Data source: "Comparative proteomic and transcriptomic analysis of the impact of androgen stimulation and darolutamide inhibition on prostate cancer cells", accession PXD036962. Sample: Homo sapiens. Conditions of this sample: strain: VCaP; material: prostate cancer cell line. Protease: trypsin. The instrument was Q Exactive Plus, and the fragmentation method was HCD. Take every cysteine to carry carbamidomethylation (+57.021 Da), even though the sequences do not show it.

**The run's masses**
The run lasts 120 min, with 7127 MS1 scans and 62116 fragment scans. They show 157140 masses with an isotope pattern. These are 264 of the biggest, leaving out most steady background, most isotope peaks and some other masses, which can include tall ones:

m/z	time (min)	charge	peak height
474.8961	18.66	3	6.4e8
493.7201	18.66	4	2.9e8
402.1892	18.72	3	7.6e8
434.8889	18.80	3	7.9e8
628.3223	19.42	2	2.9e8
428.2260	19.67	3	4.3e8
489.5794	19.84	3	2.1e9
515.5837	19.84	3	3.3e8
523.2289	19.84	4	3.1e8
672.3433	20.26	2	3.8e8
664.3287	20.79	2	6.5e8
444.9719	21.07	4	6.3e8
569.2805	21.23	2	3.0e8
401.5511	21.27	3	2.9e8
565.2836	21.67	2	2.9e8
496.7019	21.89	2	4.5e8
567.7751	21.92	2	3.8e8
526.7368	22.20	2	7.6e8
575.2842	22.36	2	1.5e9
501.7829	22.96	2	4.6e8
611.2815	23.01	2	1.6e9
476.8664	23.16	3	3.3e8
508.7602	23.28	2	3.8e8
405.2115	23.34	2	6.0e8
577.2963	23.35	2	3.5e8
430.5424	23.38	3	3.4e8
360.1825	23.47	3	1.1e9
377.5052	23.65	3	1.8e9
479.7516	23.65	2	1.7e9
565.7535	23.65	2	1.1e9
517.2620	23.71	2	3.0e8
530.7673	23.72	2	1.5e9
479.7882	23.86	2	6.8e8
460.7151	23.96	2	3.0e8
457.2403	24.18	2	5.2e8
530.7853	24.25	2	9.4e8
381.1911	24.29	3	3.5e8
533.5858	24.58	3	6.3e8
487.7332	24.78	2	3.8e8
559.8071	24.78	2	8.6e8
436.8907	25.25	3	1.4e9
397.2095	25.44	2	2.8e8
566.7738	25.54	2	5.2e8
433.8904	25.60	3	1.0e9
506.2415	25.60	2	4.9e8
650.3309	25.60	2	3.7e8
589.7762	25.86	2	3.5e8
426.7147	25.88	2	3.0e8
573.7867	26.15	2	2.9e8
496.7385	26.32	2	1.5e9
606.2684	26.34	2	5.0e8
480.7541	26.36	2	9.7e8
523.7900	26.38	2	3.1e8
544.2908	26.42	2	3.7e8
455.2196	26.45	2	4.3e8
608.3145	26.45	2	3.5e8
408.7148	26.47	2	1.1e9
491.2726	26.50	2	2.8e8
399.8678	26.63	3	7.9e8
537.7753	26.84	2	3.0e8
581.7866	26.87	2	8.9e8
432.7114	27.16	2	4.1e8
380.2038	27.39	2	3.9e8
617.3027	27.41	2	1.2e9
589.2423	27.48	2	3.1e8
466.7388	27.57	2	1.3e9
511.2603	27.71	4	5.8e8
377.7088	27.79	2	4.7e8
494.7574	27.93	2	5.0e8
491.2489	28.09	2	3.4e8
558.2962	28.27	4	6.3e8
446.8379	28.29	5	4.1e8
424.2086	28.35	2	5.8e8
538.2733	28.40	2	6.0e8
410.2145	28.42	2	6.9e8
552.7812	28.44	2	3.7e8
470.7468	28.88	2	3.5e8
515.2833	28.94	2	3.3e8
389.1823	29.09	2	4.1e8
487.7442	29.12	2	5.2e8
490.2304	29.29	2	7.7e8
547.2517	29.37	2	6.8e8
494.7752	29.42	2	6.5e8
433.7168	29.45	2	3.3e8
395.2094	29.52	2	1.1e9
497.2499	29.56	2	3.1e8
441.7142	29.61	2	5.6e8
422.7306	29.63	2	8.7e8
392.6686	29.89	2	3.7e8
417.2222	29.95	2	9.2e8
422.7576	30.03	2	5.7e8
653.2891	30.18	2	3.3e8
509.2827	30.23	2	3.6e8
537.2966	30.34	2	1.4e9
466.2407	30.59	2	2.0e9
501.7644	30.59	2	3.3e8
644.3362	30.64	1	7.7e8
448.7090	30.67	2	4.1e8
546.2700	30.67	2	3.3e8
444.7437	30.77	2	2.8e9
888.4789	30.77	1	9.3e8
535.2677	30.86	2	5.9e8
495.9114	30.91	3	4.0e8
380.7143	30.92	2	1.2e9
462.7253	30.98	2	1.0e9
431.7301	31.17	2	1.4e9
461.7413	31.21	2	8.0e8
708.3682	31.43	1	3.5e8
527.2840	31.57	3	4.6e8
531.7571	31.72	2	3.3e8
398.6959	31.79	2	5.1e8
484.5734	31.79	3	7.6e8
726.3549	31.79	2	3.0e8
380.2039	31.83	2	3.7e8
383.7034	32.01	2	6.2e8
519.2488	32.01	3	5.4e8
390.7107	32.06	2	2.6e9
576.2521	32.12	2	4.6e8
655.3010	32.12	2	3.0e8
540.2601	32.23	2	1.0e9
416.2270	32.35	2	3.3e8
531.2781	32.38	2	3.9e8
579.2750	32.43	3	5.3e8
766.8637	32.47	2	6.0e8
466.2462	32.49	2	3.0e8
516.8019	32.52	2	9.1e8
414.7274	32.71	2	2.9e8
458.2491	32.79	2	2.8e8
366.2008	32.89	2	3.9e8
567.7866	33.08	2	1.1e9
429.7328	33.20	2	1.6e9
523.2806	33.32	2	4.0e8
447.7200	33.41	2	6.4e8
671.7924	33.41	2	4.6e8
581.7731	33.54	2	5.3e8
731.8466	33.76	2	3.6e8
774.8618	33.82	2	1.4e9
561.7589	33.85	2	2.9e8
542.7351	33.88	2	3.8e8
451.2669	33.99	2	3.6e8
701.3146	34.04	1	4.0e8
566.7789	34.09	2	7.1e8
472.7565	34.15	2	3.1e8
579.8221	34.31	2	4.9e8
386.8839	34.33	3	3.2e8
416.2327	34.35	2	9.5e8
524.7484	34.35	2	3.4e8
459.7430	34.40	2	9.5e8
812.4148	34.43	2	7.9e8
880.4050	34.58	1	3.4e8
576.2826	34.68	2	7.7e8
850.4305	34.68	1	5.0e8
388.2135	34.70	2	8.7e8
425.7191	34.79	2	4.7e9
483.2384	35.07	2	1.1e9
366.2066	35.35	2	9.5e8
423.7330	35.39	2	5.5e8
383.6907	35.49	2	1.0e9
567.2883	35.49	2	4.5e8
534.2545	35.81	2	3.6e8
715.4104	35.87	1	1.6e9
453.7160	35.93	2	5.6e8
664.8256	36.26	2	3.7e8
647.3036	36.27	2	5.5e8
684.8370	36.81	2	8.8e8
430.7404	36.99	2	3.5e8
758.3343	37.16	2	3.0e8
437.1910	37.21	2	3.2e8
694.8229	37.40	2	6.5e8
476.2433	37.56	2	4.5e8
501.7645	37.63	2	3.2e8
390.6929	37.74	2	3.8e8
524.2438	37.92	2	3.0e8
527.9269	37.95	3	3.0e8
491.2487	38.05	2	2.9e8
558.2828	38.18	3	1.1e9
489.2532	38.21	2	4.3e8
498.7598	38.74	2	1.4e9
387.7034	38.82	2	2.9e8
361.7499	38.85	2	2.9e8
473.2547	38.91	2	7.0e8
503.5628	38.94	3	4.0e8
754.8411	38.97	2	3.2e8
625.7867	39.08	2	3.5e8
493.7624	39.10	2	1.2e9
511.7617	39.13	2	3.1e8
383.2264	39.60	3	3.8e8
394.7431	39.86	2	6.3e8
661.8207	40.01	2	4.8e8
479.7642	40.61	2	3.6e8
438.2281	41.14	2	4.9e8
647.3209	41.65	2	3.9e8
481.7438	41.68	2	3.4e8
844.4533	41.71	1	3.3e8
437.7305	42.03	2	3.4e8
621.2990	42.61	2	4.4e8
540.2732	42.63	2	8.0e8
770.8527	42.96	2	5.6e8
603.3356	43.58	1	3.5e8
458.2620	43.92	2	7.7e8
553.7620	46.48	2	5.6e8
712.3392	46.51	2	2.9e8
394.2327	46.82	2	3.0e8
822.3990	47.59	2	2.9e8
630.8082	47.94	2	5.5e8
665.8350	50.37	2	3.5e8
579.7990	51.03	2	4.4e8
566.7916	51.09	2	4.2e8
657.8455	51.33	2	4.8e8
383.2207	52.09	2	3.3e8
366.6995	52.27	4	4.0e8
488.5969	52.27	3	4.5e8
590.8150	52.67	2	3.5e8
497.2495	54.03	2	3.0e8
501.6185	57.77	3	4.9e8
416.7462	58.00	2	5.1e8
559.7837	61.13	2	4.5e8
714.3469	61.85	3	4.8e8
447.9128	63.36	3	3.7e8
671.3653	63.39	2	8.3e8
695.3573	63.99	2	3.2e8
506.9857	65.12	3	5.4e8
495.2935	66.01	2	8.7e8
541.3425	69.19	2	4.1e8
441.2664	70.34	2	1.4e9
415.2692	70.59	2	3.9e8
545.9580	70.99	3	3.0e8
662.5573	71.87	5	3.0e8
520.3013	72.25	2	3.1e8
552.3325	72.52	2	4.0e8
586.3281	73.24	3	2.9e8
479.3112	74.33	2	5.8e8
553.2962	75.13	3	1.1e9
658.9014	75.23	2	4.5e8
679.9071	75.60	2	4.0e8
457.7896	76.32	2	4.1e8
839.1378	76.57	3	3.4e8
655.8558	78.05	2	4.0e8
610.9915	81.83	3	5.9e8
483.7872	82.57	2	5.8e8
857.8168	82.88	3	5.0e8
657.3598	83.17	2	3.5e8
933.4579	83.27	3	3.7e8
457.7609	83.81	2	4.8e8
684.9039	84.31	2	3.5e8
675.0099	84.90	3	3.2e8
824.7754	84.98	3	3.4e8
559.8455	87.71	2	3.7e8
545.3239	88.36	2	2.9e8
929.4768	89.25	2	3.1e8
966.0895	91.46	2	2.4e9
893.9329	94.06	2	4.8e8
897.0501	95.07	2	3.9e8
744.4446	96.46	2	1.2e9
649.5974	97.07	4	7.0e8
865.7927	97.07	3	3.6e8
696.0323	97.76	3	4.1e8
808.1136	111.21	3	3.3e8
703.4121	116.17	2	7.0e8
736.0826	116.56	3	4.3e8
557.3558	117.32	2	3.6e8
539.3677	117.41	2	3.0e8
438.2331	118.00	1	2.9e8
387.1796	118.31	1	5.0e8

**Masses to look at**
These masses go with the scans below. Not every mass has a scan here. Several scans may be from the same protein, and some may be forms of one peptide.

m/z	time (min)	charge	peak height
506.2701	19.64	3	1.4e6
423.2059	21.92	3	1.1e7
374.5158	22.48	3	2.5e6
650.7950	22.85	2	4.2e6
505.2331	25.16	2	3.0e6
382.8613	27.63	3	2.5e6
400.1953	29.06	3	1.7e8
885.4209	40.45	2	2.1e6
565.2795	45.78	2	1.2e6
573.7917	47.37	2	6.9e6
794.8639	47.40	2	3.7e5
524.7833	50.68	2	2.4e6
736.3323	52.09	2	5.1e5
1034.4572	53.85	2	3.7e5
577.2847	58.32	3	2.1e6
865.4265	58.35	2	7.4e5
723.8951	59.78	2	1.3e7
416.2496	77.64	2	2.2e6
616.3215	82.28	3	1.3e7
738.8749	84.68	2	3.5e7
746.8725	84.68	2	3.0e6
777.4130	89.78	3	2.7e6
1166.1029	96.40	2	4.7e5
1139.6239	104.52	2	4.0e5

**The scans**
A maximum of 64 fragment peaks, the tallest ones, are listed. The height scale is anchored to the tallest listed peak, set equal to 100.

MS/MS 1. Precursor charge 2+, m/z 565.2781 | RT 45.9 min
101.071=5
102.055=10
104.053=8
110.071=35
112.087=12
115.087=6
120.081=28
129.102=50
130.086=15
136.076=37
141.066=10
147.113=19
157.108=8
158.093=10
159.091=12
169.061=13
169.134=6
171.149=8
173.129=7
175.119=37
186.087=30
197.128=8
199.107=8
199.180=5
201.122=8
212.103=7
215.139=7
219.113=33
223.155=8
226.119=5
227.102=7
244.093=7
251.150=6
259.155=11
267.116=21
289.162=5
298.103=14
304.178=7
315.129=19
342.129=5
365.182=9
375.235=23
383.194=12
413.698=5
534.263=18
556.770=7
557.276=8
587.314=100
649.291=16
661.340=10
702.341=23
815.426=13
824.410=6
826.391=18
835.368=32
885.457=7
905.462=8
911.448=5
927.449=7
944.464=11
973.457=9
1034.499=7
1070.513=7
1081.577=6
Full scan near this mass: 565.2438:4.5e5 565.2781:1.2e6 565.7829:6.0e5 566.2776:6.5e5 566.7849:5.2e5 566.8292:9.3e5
First choice: ANELDPDSLR (prob. 0.99)
From: Histone acetyltransferase KAT6B (KAT6B, Q8WYB5)
Marked peaks: y1 +R = 175.119; y3 +SL = 375.235; y5 +PD = 587.314; y6 +D = 702.341; y7 +L = 815.426; y8 +E = 944.464; b2 +AN = 186.087; b3 +E = 315.129; y1-H2O = 157.108; y8-NH3 = 927.449; b2-NH3 = 169.061; b3-NH3 = 298.103; a2 = 158.093; precursor-NH3^2 = 556.770; imm. E = 102.055; imm. R-NH3 = 112.087; precursor-NH3^2 13C = 557.276
Likely also present: RFPPYYMR (2+), giving b2 = 304.178; b5 = 661.340; b6 = 824.410; y6 = 826.391; y7 = 973.457

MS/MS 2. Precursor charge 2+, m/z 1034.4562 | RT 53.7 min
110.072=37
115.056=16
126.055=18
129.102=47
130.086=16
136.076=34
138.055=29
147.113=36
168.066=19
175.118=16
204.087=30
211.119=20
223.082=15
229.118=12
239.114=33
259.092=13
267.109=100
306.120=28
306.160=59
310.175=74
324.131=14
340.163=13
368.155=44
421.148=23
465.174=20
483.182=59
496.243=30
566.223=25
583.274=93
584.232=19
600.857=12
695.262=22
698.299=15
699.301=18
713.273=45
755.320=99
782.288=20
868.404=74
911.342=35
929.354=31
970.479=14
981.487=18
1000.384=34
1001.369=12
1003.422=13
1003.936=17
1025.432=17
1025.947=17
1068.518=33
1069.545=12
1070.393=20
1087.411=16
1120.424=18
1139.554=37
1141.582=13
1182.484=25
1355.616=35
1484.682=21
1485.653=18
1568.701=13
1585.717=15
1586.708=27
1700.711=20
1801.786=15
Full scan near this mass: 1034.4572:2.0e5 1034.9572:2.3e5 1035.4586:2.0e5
First choice: (+27.99)-THTDTESEASILGDSGEYK (prob. 0.85)
From: Peptidyl-tRNA hydrolase 2, mitochondrial (PTRH2, Q9Y3E5)
Marked peaks: y1 +K = 147.113; y2 +Y = 310.175; y4 +GE = 496.243; y5 +S = 583.274; y6 +D = 698.299; y7 +G = 755.320; y8 +L = 868.404; y9 +I = 981.487; y10 +S = 1068.518; y11 +A = 1139.554; y13 +SE = 1355.616; y14 +E = 1484.682; y15 +T = 1585.717; y17 +TD = 1801.786; b2 +(+27.99)-TH = 267.109; b3 +T = 368.155; b4 +D = 483.182; b5 +T = 584.232; b6 +E = 713.273; b8 +SE = 929.354; b9 +A = 1000.384; b10 +S = 1087.411; y1-H2O = 129.102; y1-NH3 = 130.086; y15-NH3 = 1568.701; b4-H2O = 465.174; b5-H2O = 566.223; b6-H2O = 695.262; b7-H2O = 782.288; b8-H2O = 911.342; b11-H2O = 1182.484; a2 = 239.114; a3 = 340.163; precursor-NH3^2 = 1025.947; imm. H = 110.072; imm. Y = 136.076; y15 13C = 1586.708

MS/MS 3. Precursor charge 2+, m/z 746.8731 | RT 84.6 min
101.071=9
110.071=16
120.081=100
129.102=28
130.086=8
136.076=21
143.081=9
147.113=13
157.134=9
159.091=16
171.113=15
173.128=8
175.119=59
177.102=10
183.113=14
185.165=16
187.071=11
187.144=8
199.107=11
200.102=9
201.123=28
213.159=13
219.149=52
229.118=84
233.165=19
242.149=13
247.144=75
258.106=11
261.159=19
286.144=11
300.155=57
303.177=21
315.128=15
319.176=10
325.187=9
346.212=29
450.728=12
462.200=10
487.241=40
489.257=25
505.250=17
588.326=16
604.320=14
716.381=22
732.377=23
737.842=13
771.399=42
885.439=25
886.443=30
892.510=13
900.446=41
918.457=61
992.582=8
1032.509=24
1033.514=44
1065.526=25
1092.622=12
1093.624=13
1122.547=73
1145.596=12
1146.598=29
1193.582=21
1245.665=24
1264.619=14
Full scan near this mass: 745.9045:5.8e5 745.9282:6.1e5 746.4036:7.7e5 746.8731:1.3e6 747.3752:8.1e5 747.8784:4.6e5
First choice: LDAAGFWQVW(+15.99)QR (prob. 0.45) or LDAAGFW(+15.99)QVWQR (prob. 0.30)
From: Secretagogin (SCGN, O76038), if the peptide is right
Marked peaks, taking the likeliest candidate: y1 +R = 175.119; y2 +Q = 303.177; y3 +W(+15.99) = 505.250; y4 +V = 604.320; y5 +Q = 732.377; y6 +W = 918.457; y7 +F = 1065.526; y8 +G = 1122.547; y9 +A = 1193.582; y10 +A = 1264.619; b2 +LD = 229.118; b3 +A = 300.155; y3-H2O = 487.241; a2 = 201.123; internal-AAG = 200.102; internal-DAA = 258.106; internal-DAAG = 315.128; imm. Q = 101.071; imm. F = 120.081; imm. W = 159.091

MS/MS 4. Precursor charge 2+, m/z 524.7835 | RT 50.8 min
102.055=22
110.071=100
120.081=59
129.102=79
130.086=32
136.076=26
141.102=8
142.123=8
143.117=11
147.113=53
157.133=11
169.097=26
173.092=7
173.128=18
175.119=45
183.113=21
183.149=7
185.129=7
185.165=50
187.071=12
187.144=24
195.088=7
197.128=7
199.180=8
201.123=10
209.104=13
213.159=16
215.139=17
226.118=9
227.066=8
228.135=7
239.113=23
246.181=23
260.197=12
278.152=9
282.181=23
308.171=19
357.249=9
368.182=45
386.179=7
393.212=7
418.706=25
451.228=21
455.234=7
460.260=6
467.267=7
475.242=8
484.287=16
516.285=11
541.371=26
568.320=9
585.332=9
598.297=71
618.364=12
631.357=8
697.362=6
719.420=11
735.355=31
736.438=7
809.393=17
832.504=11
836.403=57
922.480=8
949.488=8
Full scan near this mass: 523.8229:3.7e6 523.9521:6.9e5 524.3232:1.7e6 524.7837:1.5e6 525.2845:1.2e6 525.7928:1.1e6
First choice: VLTHFFER (prob. 0.99)
From: Xaa-Arg dipeptidase (PM20D2, Q8IYS1)
Marked peaks: y1 +R = 175.119; y3 +FE = 451.228; y4 +F = 598.297; y5 +H = 735.355; y5^2 = 368.182; y6 +T = 836.403; y6^2 = 418.706; y7 +L = 949.488; y7^2 = 475.242; b2 +VL = 213.159; a2 = 185.165; internal-LT-CO = 187.144; internal-LT-H2O = 197.128; internal-LT = 215.139; internal-TH = 239.113; internal-THF = 386.179; imm. E = 102.055; imm. H = 110.071; imm. F = 120.081

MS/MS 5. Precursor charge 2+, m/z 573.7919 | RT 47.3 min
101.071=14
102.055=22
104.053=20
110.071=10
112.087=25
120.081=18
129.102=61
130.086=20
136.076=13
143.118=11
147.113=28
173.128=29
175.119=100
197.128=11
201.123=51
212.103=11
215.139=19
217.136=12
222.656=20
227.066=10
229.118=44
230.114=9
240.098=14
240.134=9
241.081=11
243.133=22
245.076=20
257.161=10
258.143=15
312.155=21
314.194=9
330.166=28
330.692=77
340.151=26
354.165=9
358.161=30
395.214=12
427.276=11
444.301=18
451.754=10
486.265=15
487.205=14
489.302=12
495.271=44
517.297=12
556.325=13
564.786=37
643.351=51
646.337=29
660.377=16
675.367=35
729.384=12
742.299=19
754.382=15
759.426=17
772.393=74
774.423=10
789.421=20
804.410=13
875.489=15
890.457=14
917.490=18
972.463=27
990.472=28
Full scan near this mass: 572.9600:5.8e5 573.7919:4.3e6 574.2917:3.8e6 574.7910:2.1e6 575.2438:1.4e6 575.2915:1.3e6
First choice: EVEESLERR (prob. 0.70) or EVEESELRR (prob. 0.15)
From: E3 ubiquitin-protein transferase MAEA (MAEA, Q7L5Y9), if the peptide is right
Marked peaks, taking the likeliest candidate: y1 +R = 175.119; y5 = 660.377; y5^2 = 330.692; y6 +E = 789.421; y6^2 = 395.214; b2 +EV = 229.118; b3 +E = 358.161; b4 +E = 487.205; b8 = 972.463; y2-NH3 = 314.194; y4-NH3 = 556.325; y5-NH3 = 643.351; y6-NH3 = 772.393; b3-H2O = 340.151; a1 = 102.055; a2 = 201.123; a3 = 330.166; precursor-H2O^2 = 564.786; internal-LE-CO = 215.139; internal-LE = 243.133; internal-SLER = 486.265; imm. R-NH3 = 112.087

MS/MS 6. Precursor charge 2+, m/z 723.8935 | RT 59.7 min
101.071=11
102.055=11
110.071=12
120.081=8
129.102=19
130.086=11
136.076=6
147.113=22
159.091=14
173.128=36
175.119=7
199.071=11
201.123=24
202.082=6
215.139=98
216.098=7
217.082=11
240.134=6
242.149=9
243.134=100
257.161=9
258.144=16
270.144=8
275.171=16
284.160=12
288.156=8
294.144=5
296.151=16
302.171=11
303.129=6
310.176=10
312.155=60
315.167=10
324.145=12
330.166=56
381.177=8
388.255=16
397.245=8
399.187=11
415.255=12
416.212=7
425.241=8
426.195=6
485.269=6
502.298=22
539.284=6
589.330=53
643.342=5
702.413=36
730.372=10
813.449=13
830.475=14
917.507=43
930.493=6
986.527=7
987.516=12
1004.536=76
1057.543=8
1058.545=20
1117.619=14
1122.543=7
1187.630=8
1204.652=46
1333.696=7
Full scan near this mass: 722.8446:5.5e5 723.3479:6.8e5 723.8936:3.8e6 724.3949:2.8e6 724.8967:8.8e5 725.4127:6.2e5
First choice: IESLSSQLSNLQK (prob. 0.99)
From: Lamin-B1 (LMNB1, P20700)
Marked peaks: y1 +K = 147.113; y2 +Q = 275.171; y3 +L = 388.255; y4 +N = 502.298; y5 +S = 589.330; y6 +L = 702.413; y7 +Q = 830.475; y8 +S = 917.507; y9 +S = 1004.536; y10 +L = 1117.619; y11 +S = 1204.652; y12 +E = 1333.696; b2 +IE = 243.134; b3 +S = 330.166; y1-H2O = 129.102; y1-NH3 = 130.086; y2-H2O = 257.161; y2-NH3 = 258.144; y4-NH3 = 485.269; y7-NH3 = 813.449; y9-H2O = 986.527; y9-NH3 = 987.516; y11-NH3 = 1187.630; b3-H2O = 312.155; b4-H2O = 425.241; a2 = 215.139; a3 = 302.171; internal-SL-CO = 173.128; internal-ES-H2O = 199.071; internal-SL = 201.123; internal-SN = 202.082; internal-SQ = 216.098; internal-ES = 217.082; internal-QL = 242.149; internal-SLS-H2O = 270.144; internal-SLS = 288.156; internal-SSQ = 303.129; internal-LSN = 315.167; internal-LSSQ = 416.212; imm. Q = 101.071; imm. E = 102.055

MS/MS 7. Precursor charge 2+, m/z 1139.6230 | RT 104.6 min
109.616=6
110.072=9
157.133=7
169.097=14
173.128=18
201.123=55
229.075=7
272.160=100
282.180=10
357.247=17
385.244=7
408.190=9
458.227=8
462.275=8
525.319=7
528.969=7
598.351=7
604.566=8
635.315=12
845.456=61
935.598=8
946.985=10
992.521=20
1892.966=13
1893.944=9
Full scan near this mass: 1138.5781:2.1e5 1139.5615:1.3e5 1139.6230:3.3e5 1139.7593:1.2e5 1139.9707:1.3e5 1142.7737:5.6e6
First choice: no reliable match

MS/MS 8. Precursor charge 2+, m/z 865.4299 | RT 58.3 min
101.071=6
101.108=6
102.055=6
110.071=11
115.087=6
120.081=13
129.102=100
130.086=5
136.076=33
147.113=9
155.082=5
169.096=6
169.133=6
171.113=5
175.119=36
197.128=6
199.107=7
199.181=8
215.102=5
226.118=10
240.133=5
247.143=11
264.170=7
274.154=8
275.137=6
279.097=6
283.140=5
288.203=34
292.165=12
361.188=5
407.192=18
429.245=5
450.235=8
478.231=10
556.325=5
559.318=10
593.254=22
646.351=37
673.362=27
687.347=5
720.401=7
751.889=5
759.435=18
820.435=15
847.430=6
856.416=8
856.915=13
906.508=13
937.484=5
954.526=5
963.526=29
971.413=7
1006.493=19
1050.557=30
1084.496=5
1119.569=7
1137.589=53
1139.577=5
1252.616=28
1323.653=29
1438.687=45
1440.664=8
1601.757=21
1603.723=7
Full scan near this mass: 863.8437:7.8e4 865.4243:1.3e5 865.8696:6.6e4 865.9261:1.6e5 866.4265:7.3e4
First choice: KYDADSSGFISAAELR (prob. 0.90)
From: Secretagogin (SCGN, O76038)
Marked peaks: y1 +R = 175.119; y2 +L = 288.203; y5 +AAE = 559.318; y6 +S = 646.351; y7 +I = 759.435; y8 +F = 906.508; y9 +G = 963.526; y10 +S = 1050.557; y11 +S = 1137.589; y12 +D = 1252.616; y13 +A = 1323.653; y14 +D = 1438.687; y15 +Y = 1601.757; b2 +KY = 292.165; b3 +D = 407.192; b4 +A = 478.231; b5 +D = 593.254; b9 = 971.413; b10 +I = 1084.496; y11-H2O = 1119.569; b2-H2O = 274.154; b2-NH3 = 275.137; a1 = 101.108; a2 = 264.170; a4 = 450.235; precursor-H2O^2 = 856.416; precursor-NH3^2 = 856.915; internal-YD = 279.097; imm. E = 102.055; imm. F = 120.081; imm. Y = 136.076

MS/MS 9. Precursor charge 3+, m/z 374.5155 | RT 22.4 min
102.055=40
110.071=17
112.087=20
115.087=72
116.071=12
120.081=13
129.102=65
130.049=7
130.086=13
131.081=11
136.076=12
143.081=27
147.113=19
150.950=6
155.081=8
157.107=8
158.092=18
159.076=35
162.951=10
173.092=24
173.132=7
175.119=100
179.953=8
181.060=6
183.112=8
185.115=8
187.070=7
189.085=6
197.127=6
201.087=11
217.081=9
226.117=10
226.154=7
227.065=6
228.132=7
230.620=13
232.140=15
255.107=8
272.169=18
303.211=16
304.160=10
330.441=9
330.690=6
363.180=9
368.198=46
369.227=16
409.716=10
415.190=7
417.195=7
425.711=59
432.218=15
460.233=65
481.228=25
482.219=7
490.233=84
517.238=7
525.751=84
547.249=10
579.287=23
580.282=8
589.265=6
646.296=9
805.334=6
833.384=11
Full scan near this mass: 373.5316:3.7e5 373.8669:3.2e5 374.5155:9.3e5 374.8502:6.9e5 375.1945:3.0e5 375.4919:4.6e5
First choice: AAEDRFQER (prob. 0.99)
From: Isoform N of Kinesin light chain 1 (KLC1, Q07866-6) (or a close relative)
Marked peaks: y1 +R = 175.119; y2 +E = 304.160; y3 +Q = 432.218; y4 +F = 579.287; y5^2 +R = 368.198; y6^2 +D = 425.711; y7^2 +E = 490.233; y8^2 +A = 525.751; b2 +AA = 143.081; y1-H2O = 157.107; y1-NH3 = 158.092; y3-NH3 = 415.190; y6-NH3 = 833.384; y6-NH3^2 = 417.195; y7-H2O^2 = 481.228; y8-NH3^2 = 517.238; a2 = 115.087; internal-AE-CO = 173.092; internal-AE = 201.087; imm. E = 102.055; imm. R-NH3 = 112.087; imm. F = 120.081

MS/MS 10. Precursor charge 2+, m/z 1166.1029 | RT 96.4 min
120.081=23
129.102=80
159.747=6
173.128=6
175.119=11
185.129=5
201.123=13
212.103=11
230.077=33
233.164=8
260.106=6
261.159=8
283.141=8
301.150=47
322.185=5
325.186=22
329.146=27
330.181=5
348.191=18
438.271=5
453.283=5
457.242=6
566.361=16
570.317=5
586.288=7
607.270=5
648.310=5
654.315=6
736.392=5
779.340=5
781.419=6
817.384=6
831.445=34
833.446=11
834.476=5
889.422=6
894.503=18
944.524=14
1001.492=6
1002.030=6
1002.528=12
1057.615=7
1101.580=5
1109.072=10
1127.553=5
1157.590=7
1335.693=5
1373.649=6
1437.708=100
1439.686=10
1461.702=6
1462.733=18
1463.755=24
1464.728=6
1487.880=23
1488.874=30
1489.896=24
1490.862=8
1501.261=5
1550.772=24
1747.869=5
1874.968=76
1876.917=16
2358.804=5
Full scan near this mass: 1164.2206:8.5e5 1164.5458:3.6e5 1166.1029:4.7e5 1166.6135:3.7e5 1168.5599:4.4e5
First choice: N(+0.98)GGVKPNIIPSYSELIYYFR (prob. 0.80)
From: Xaa-Arg dipeptidase (PM20D2, Q8IYS1), if the peptide is right
Marked peaks: y1 +R = 175.119; y2 +F = 322.185; y4 +YY = 648.310; y11 = 1437.708; y12 +I = 1550.772; y15 +PNI = 1874.968; y16^2 +K = 1002.030; b3 +N(+0.98)GG = 230.077; b4 +V = 329.146; b5 +K = 457.242; b8 +PNI = 781.419; b9 +I = 894.503; b16-H2O^2 = 833.446; a4 = 301.150; precursor-NH3^2 = 1157.590; internal-PNI = 325.186; internal-PNII = 438.271; internal-KPNI = 453.283; imm. F = 120.081; y16^2 13C = 1002.528

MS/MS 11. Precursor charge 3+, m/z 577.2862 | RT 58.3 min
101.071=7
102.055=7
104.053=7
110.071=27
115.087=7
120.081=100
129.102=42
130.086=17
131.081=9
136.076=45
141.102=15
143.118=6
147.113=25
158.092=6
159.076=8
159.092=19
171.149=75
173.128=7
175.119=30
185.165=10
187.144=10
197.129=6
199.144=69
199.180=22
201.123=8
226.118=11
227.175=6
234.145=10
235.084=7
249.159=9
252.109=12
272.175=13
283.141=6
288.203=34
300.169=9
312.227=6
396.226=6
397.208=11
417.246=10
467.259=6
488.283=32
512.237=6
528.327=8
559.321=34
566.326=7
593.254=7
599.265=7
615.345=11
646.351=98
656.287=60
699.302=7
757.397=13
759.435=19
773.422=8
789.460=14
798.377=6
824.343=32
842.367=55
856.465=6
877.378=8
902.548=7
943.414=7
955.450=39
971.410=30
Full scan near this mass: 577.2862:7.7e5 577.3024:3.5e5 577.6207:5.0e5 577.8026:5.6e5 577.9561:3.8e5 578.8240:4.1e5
Same neutral mass as scan 8, at another charge and at about the same time. Recurring here: that scan's b5, b9, y1, y2, y5, y6 and y7.
First choice: KYDADSSGFISAAELR (prob. 0.99)
From: Secretagogin (SCGN, O76038)
Marked peaks: y1 +R = 175.119; y2 +L = 288.203; y3 +E = 417.246; y4 +A = 488.283; y5 +A = 559.321; y6 +S = 646.351; y7 +I = 759.435; b5 = 593.254; b8 +SSG = 824.343; b9 +F = 971.410; y1-NH3 = 158.092; a9 = 943.414; imm. E = 102.055; imm. F = 120.081; imm. Y = 136.076

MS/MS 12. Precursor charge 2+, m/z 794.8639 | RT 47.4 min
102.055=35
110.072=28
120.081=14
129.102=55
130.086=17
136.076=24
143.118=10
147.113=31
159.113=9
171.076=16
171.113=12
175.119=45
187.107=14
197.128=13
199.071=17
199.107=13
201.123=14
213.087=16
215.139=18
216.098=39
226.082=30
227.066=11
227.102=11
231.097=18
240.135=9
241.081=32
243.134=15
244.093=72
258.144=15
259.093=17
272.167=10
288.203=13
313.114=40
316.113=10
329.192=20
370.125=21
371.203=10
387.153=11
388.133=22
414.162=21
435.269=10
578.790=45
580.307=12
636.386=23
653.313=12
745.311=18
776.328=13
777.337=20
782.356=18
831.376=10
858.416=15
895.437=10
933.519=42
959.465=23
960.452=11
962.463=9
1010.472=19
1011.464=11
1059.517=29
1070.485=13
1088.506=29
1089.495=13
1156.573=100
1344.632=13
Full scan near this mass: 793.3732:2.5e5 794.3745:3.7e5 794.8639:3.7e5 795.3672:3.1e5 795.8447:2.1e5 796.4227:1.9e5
First choice: EEEIETLNEMSHK (prob. 0.99)
From: Magnesium transporter NIPA2 (NIPA2, Q8N8Q9)
Marked peaks: y1 +K = 147.113; y3 +SH = 371.203; y7 = 858.416; y8 +T = 959.465; y9 +E = 1088.506; b2 +EE = 259.093; b3 +E = 388.133; y1-H2O = 129.102; y1-NH3 = 130.086; y9-H2O = 1070.485; b2-H2O = 241.081; b3-H2O = 370.125; a1 = 102.055; a2 = 231.097; imm. H = 110.072

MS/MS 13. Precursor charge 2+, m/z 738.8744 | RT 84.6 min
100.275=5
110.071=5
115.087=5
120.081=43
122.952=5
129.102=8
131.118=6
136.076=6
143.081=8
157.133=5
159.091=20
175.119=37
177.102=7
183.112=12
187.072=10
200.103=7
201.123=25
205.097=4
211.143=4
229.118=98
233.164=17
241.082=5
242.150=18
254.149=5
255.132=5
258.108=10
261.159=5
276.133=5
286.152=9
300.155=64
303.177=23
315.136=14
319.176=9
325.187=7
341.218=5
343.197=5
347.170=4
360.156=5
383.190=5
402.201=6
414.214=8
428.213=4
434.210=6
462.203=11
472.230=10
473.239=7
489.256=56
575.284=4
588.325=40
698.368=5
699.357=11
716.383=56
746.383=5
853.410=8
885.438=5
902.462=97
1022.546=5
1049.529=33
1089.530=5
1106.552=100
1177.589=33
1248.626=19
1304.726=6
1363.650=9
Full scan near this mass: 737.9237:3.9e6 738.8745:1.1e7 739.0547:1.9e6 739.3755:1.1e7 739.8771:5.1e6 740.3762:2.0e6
First choice: LDAAGFWQVWQR (prob. 0.99)
From: Secretagogin (SCGN, O76038)
Marked peaks: y1 +R = 175.119; y2 +Q = 303.177; y3 +W = 489.256; y4 +V = 588.325; y5 +Q = 716.383; y6 +W = 902.462; y7 +F = 1049.529; y8 +G = 1106.552; y9 +A = 1177.589; y10 +A = 1248.626; y11 +D = 1363.650; b2 +LD = 229.118; b3 +A = 300.155; b5 +AG = 428.213; b6 +F = 575.284; y2-NH3 = 286.152; y3-NH3 = 472.230; y5-NH3 = 699.357; y6-NH3 = 885.438; y8-NH3 = 1089.530; a2 = 201.123; internal-AA-CO = 115.087; internal-AA = 143.081; internal-GF-CO = 177.102; internal-DA = 187.072; internal-AAG = 200.103; internal-GF = 205.097; internal-DAA = 258.108; internal-AGF = 276.133; internal-AAGF = 347.170; internal-WQV = 414.214; imm. F = 120.081; imm. W = 159.091

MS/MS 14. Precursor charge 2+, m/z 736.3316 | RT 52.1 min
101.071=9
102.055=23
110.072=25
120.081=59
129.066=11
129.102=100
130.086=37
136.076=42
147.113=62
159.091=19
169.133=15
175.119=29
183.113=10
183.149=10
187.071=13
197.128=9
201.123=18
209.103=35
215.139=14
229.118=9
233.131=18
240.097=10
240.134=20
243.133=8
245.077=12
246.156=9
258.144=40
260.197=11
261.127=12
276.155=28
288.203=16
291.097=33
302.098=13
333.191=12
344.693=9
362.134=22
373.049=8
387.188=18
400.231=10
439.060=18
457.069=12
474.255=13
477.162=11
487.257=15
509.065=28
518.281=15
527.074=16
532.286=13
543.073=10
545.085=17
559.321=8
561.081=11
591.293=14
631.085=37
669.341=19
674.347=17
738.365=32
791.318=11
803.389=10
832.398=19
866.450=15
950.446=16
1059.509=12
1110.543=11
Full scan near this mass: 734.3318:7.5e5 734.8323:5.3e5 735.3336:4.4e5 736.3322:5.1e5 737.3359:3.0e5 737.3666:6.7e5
First choice: (+27.99)-FDADEKGYIEEK (prob. 0.90)
From: Secretagogin (SCGN, O76038)
Marked peaks: y1 +K = 147.113; y2 +E = 276.155; y4 +IE = 518.281; y6 +GY = 738.365; b2 +(+27.99)-FD = 291.097; b3 +A = 362.134; b4 +D = 477.162; b7 +EKG = 791.318; y1-H2O = 129.102; y1-NH3 = 130.086; y2-H2O = 258.144; y3-H2O = 387.188; internal-DAD = 302.098; imm. E = 102.055; imm. F = 120.081; imm. Y = 136.076

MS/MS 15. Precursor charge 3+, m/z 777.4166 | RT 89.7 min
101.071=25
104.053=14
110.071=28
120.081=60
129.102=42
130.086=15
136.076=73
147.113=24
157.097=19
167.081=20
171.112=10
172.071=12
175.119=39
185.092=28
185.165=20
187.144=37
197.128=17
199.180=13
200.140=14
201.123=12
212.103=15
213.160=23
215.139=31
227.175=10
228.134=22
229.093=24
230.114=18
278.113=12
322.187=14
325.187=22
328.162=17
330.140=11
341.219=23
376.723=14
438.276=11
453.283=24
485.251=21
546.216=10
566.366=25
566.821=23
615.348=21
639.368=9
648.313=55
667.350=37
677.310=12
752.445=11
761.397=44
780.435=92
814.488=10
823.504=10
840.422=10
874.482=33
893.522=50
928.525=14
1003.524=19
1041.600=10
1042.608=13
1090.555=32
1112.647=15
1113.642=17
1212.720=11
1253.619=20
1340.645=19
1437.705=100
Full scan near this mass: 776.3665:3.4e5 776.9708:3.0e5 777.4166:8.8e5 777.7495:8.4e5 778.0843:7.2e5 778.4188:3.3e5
First choice: NGGVKPNIIPSYSELIYYFR (prob. 0.90)
From: Xaa-Arg dipeptidase (PM20D2, Q8IYS1)
Marked peaks: y1 +R = 175.119; y2 +F = 322.187; y3 +Y = 485.251; y4 +Y = 648.313; y5 +I = 761.397; y6 +L = 874.482; y7 +E = 1003.524; y8 +S = 1090.555; y9 +Y = 1253.619; y10 +S = 1340.645; y11 +P = 1437.705; b2 +NG = 172.071; b3 +G = 229.093; b4 +V = 328.162; b7 +KPN = 667.350; b8 +I = 780.435; b9 +I = 893.522; a8 = 752.445; internal-GV-CO = 129.102; internal-GV = 157.097; internal-PS-H2O = 167.081; internal-PS = 185.092; internal-II-CO = 199.180; internal-NI-CO = 200.140; internal-PN = 212.103; internal-II = 227.175; internal-NI = 228.134; internal-PNI = 325.187; internal-KPNI = 453.283; internal-PSYSEL = 677.310; imm. F = 120.081; imm. Y = 136.076
Likely also present: IVQVALNGLENILR (2+), giving b2 = 213.160; b3 = 341.219; y8 = 928.525; y9 = 1041.600; y10 = 1112.647

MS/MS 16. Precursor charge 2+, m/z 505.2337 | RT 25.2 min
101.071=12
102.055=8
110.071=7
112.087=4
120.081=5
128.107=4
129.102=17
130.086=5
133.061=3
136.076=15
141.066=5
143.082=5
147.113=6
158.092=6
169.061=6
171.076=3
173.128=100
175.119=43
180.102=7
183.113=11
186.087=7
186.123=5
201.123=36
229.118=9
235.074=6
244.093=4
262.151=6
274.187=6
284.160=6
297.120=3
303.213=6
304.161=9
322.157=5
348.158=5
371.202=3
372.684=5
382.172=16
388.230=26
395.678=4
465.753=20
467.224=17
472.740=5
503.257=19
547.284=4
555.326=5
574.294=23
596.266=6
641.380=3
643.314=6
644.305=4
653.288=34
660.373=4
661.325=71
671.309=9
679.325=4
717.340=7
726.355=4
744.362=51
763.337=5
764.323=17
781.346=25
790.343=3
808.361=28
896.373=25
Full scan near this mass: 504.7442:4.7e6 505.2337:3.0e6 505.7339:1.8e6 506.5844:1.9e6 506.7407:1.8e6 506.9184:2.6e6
First choice: LDQGEYER (prob. 0.99)
From: Ankyrin repeat and IBR domain-containing protein 1 (ANKIB1, Q9P2G1)
Marked peaks: y1 +R = 175.119; y2 +E = 304.161; y3 +Y = 467.224; y4 +E = 596.266; y5 +G = 653.288; y6 +Q = 781.346; y7 +D = 896.373; b2 +LD = 229.118; y1-NH3 = 158.092; y6-H2O = 763.337; y6-NH3 = 764.323; y6-H2O^2 = 382.172; a2 = 201.123; imm. Q = 101.071; imm. E = 102.055; imm. R-NH3 = 112.087; imm. Y = 136.076

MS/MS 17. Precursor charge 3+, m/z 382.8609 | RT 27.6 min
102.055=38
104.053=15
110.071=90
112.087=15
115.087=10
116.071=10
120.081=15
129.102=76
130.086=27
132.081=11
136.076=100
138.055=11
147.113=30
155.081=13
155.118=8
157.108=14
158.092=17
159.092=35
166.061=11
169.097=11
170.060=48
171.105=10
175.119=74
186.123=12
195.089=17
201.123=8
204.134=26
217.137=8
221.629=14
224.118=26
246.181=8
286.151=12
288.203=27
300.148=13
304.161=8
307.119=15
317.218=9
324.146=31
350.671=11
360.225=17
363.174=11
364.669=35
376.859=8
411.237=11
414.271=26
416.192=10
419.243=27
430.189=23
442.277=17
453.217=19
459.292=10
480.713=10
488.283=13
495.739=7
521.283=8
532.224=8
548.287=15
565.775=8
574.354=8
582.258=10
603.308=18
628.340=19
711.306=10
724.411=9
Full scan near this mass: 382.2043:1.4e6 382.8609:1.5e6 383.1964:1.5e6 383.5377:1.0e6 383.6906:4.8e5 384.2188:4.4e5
First choice: (+27.99)-RREEEMIR (prob. 0.70)
From: Paraspeckle component 1 (PSPC1, Q8WXF1), if the peptide is right
Marked peaks: y1 +R = 175.119; y2 +I = 288.203; y3 +M = 419.243; y4 +E = 548.287; b2^2 +(+27.99)-RR = 171.105; b4^2 +EE = 300.148; b5^2 +E = 364.669; b6^2 +M = 430.189; y1-NH3 = 158.092; b3-NH3 = 453.217; b4-NH3 = 582.258; b5-NH3 = 711.306; a1 = 157.108; precursor-H2O^3 = 376.859; imm. E = 102.055; imm. M = 104.053; imm. R-NH3 = 112.087

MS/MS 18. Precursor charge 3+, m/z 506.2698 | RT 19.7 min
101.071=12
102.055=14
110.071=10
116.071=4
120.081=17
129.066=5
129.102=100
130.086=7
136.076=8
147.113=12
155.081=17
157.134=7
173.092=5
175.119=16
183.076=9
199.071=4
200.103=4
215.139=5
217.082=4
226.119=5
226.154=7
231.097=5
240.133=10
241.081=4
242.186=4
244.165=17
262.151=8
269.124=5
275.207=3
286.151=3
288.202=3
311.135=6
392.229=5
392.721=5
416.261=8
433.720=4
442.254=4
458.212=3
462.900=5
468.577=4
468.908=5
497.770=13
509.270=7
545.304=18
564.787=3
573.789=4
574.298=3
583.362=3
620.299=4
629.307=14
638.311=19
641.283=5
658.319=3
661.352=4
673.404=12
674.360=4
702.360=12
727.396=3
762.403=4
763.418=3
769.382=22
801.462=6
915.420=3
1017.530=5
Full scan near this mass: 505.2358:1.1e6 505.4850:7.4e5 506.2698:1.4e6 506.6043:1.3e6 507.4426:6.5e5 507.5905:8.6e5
First choice: LKEESEQKEQLR (prob. 0.99)
From: Cingulin-like protein 1 (CGNL1, Q0VF96)
Marked peaks: y1 +R = 175.119; y2 +L = 288.202; y3 +Q = 416.261; y4 +E = 545.304; y5 +K = 673.404; y6 +Q = 801.462; y8 +SE = 1017.530; y8^2 = 509.270; y9^2 +E = 573.789; y10^2 +E = 638.311; y11^2 +K = 702.360; y11^3 = 468.577; b2 +LK = 242.186; y6-H2O^2 = 392.229; y6-NH3^2 = 392.721; y9-H2O^2 = 564.787; y10-H2O^2 = 629.307; imm. Q = 101.071; imm. E = 102.055; y11^3 13C = 468.908

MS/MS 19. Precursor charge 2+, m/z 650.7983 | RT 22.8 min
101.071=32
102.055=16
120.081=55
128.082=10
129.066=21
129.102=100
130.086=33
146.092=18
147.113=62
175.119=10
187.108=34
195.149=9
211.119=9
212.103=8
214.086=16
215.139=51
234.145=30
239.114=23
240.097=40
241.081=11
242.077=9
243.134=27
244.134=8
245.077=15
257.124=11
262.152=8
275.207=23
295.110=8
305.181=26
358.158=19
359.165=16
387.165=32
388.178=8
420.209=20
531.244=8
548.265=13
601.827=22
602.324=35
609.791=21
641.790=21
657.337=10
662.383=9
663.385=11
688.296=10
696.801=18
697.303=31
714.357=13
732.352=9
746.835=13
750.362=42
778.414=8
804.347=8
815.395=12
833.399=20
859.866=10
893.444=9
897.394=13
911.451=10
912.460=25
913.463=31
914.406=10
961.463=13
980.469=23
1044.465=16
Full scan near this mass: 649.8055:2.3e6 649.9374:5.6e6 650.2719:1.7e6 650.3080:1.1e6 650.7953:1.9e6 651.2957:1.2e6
First choice: QQFM(+15.99)TTQDASK (prob. 0.99)
From: Secretagogin (SCGN, O76038)
Marked peaks: y1 +K = 147.113; y2 +S = 234.145; y3 +A = 305.181; y4 +D = 420.209; y5 +Q = 548.265; y7 +TT = 750.362; y8 +M(+15.99) = 897.394; y9 +F = 1044.465; b2 +QQ = 257.124; y1-H2O = 129.102; y1-NH3 = 130.086; y5-NH3 = 531.244; y7-H2O = 732.352; y8-CH4SO = 833.399; y9-CH4SO = 980.469; b2-H2O = 239.114; b2-NH3 = 240.097; b3-NH3 = 387.165; a1 = 101.071; precursor-H2O^2 = 641.790; imm. F = 120.081

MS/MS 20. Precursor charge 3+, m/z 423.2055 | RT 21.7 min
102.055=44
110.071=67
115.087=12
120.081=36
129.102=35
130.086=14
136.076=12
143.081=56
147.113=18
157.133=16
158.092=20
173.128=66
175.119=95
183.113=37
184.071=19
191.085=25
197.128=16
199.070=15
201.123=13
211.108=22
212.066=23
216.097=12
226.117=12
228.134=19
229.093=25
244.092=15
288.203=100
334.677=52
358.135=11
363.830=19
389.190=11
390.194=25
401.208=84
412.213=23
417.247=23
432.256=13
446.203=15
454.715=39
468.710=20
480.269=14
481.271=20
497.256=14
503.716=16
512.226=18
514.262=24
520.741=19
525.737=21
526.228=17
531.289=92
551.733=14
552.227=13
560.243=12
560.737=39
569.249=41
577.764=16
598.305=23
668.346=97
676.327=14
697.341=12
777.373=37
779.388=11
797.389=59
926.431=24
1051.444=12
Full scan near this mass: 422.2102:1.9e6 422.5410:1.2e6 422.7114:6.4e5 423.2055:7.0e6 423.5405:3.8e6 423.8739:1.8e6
First choice: LNNEEHNELR (prob. 0.99)
From: Receptor-interacting serine/threonine-protein kinase 1 (RIPK1, Q13546)
Marked peaks: y1 +R = 175.119; y2 +L = 288.203; y3 +E = 417.247; y4 +N = 531.289; y5 +H = 668.346; y5^2 = 334.677; y6 +E = 797.389; y7 +E = 926.431; y8^2 +N = 520.741; y9^2 +N = 577.764; b2 +LN = 228.134; y1-NH3 = 158.092; y4-NH3 = 514.262; y6-H2O^2 = 390.194; y7-H2O^2 = 454.715; y8-NH3^2 = 512.226; y9-NH3^2 = 569.249; b2-NH3 = 211.108; internal-NE-CO = 216.097; internal-NN = 229.093; internal-NE = 244.092; internal-NNE = 358.135; imm. E = 102.055; imm. H = 110.071

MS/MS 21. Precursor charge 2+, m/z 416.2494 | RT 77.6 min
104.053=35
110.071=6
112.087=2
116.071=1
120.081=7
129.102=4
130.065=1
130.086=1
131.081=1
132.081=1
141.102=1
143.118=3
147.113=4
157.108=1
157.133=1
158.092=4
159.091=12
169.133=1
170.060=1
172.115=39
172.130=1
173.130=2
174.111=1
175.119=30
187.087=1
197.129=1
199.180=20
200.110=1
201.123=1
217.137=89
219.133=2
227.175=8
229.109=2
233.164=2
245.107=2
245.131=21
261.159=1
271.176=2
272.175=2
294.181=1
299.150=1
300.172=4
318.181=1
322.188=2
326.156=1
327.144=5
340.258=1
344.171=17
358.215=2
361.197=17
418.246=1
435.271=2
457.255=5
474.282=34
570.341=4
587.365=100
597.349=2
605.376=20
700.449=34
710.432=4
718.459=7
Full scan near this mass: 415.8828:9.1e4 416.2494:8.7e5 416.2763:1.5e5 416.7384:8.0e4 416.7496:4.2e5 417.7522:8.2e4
First choice: MLRGNLK (prob. 0.45)
From: Paraspeckle component 1 (PSPC1, Q8WXF1), if the peptide is right
Marked peaks: y1 +K = 147.113; y5 = 587.365; y5^2 = 294.181; y6 +L = 700.449; b2 +ML = 245.131; y1-H2O = 129.102; y1-NH3 = 130.086; y5-NH3 = 570.341; a2 = 217.137; imm. M = 104.053; imm. R-NH3 = 112.087

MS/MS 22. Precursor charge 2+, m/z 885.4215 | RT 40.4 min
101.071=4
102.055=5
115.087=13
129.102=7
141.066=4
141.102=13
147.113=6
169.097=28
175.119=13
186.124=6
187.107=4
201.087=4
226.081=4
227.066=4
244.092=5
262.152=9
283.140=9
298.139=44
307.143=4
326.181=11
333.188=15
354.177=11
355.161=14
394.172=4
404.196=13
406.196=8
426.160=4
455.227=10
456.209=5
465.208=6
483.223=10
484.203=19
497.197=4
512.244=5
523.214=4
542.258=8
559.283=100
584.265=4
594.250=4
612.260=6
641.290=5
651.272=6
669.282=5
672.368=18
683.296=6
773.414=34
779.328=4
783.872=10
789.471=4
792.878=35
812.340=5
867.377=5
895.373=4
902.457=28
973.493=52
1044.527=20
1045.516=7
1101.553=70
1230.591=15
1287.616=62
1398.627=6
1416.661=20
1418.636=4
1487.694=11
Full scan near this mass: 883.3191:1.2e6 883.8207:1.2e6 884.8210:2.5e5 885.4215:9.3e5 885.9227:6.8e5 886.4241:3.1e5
First choice: GGAPAEGEGAAETLPEASR (prob. 0.99)
From: DNA (cytosine-5)-methyltransferase 3A (DNMT3A, Q9Y6K1)
Marked peaks: y1 +R = 175.119; y2 +S = 262.152; y3 +A = 333.188; y5 +PE = 559.283; y6 +L = 672.368; y7 +T = 773.414; y8 +E = 902.457; y9 +A = 973.493; y10 +A = 1044.527; y11 +G = 1101.553; y12 +E = 1230.591; y13 +G = 1287.616; y14 +E = 1416.661; y15 +A = 1487.694; y16^2 +P = 792.878; b4 = 283.140; b5 +A = 354.177; b6 +E = 483.223; b8 +GE = 669.282; y5-NH3 = 542.258; y16-H2O^2 = 783.872; b6-H2O = 465.208; b8-H2O = 651.272; b10-H2O = 779.328; a5 = 326.181; a6 = 455.227; a8 = 641.290; internal-AP-CO = 141.102; internal-AP = 169.097; internal-AE = 201.087; internal-GEG-H2O = 226.081; internal-GEG = 244.092; internal-PAE = 298.139; internal-PAEG = 355.161; internal-PAEGE = 484.203; imm. E = 102.055

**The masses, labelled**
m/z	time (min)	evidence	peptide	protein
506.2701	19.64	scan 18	LKEESEQKEQLR	CGNL1
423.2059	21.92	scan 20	LNNEEHNELR	RIPK1
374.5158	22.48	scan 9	AAEDRFQER	KLC1 (or a close relative)
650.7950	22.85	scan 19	QQFM(+15.99)TTQDASK	SCGN
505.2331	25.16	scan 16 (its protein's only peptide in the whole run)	LDQGEYER	ANKIB1 (rests on one peptide)
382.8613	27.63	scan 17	(+27.99)-RREEEMIR (uncertain)	PSPC1, if the peptide is right
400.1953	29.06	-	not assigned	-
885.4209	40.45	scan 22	GGAPAEGEGAAETLPEASR	DNMT3A
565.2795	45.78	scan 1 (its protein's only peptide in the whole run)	ANELDPDSLR	KAT6B (rests on one peptide)
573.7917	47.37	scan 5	EVEESLERR (uncertain)	MAEA, if the peptide is right
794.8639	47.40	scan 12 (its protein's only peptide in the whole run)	EEEIETLNEMSHK	NIPA2 (rests on one peptide)
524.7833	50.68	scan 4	VLTHFFER	PM20D2
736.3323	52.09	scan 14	(+27.99)-FDADEKGYIEEK	SCGN
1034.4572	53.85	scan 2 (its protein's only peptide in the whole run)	(+27.99)-THTDTESEASILGDSGEYK	PTRH2 (rests on one peptide)
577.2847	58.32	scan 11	KYDADSSGFISAAELR	SCGN
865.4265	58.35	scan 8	KYDADSSGFISAAELR	SCGN
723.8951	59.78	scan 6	IESLSSQLSNLQK	LMNB1
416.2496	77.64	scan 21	MLRGNLK (only a guess)	PSPC1, if the peptide is right
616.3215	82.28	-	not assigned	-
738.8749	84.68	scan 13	LDAAGFWQVWQR	SCGN
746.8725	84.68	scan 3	LDAAGFWQVW(+15.99)QR (only a guess)	SCGN, if the peptide is right
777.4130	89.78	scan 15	NGGVKPNIIPSYSELIYYFR	PM20D2
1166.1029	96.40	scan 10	N(+0.98)GGVKPNIIPSYSELIYYFR (uncertain)	PM20D2, if the peptide is right
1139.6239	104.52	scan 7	not assigned	-

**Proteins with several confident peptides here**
- Scans 4 and 15: 2 peptides of Xaa-Arg dipeptidase (PM20D2, Q8IYS1). These scans cover residues 61-68 and 257-276 of its 436 residues. Scan 10 may belong here too.
- Scans 8, 11, 13, 14 and 19: 4 peptides of Secretagogin (SCGN, O76038). These scans cover residues 12-35, 64-74 and 116-131 of its 276 residues. Scan 3 may belong here too.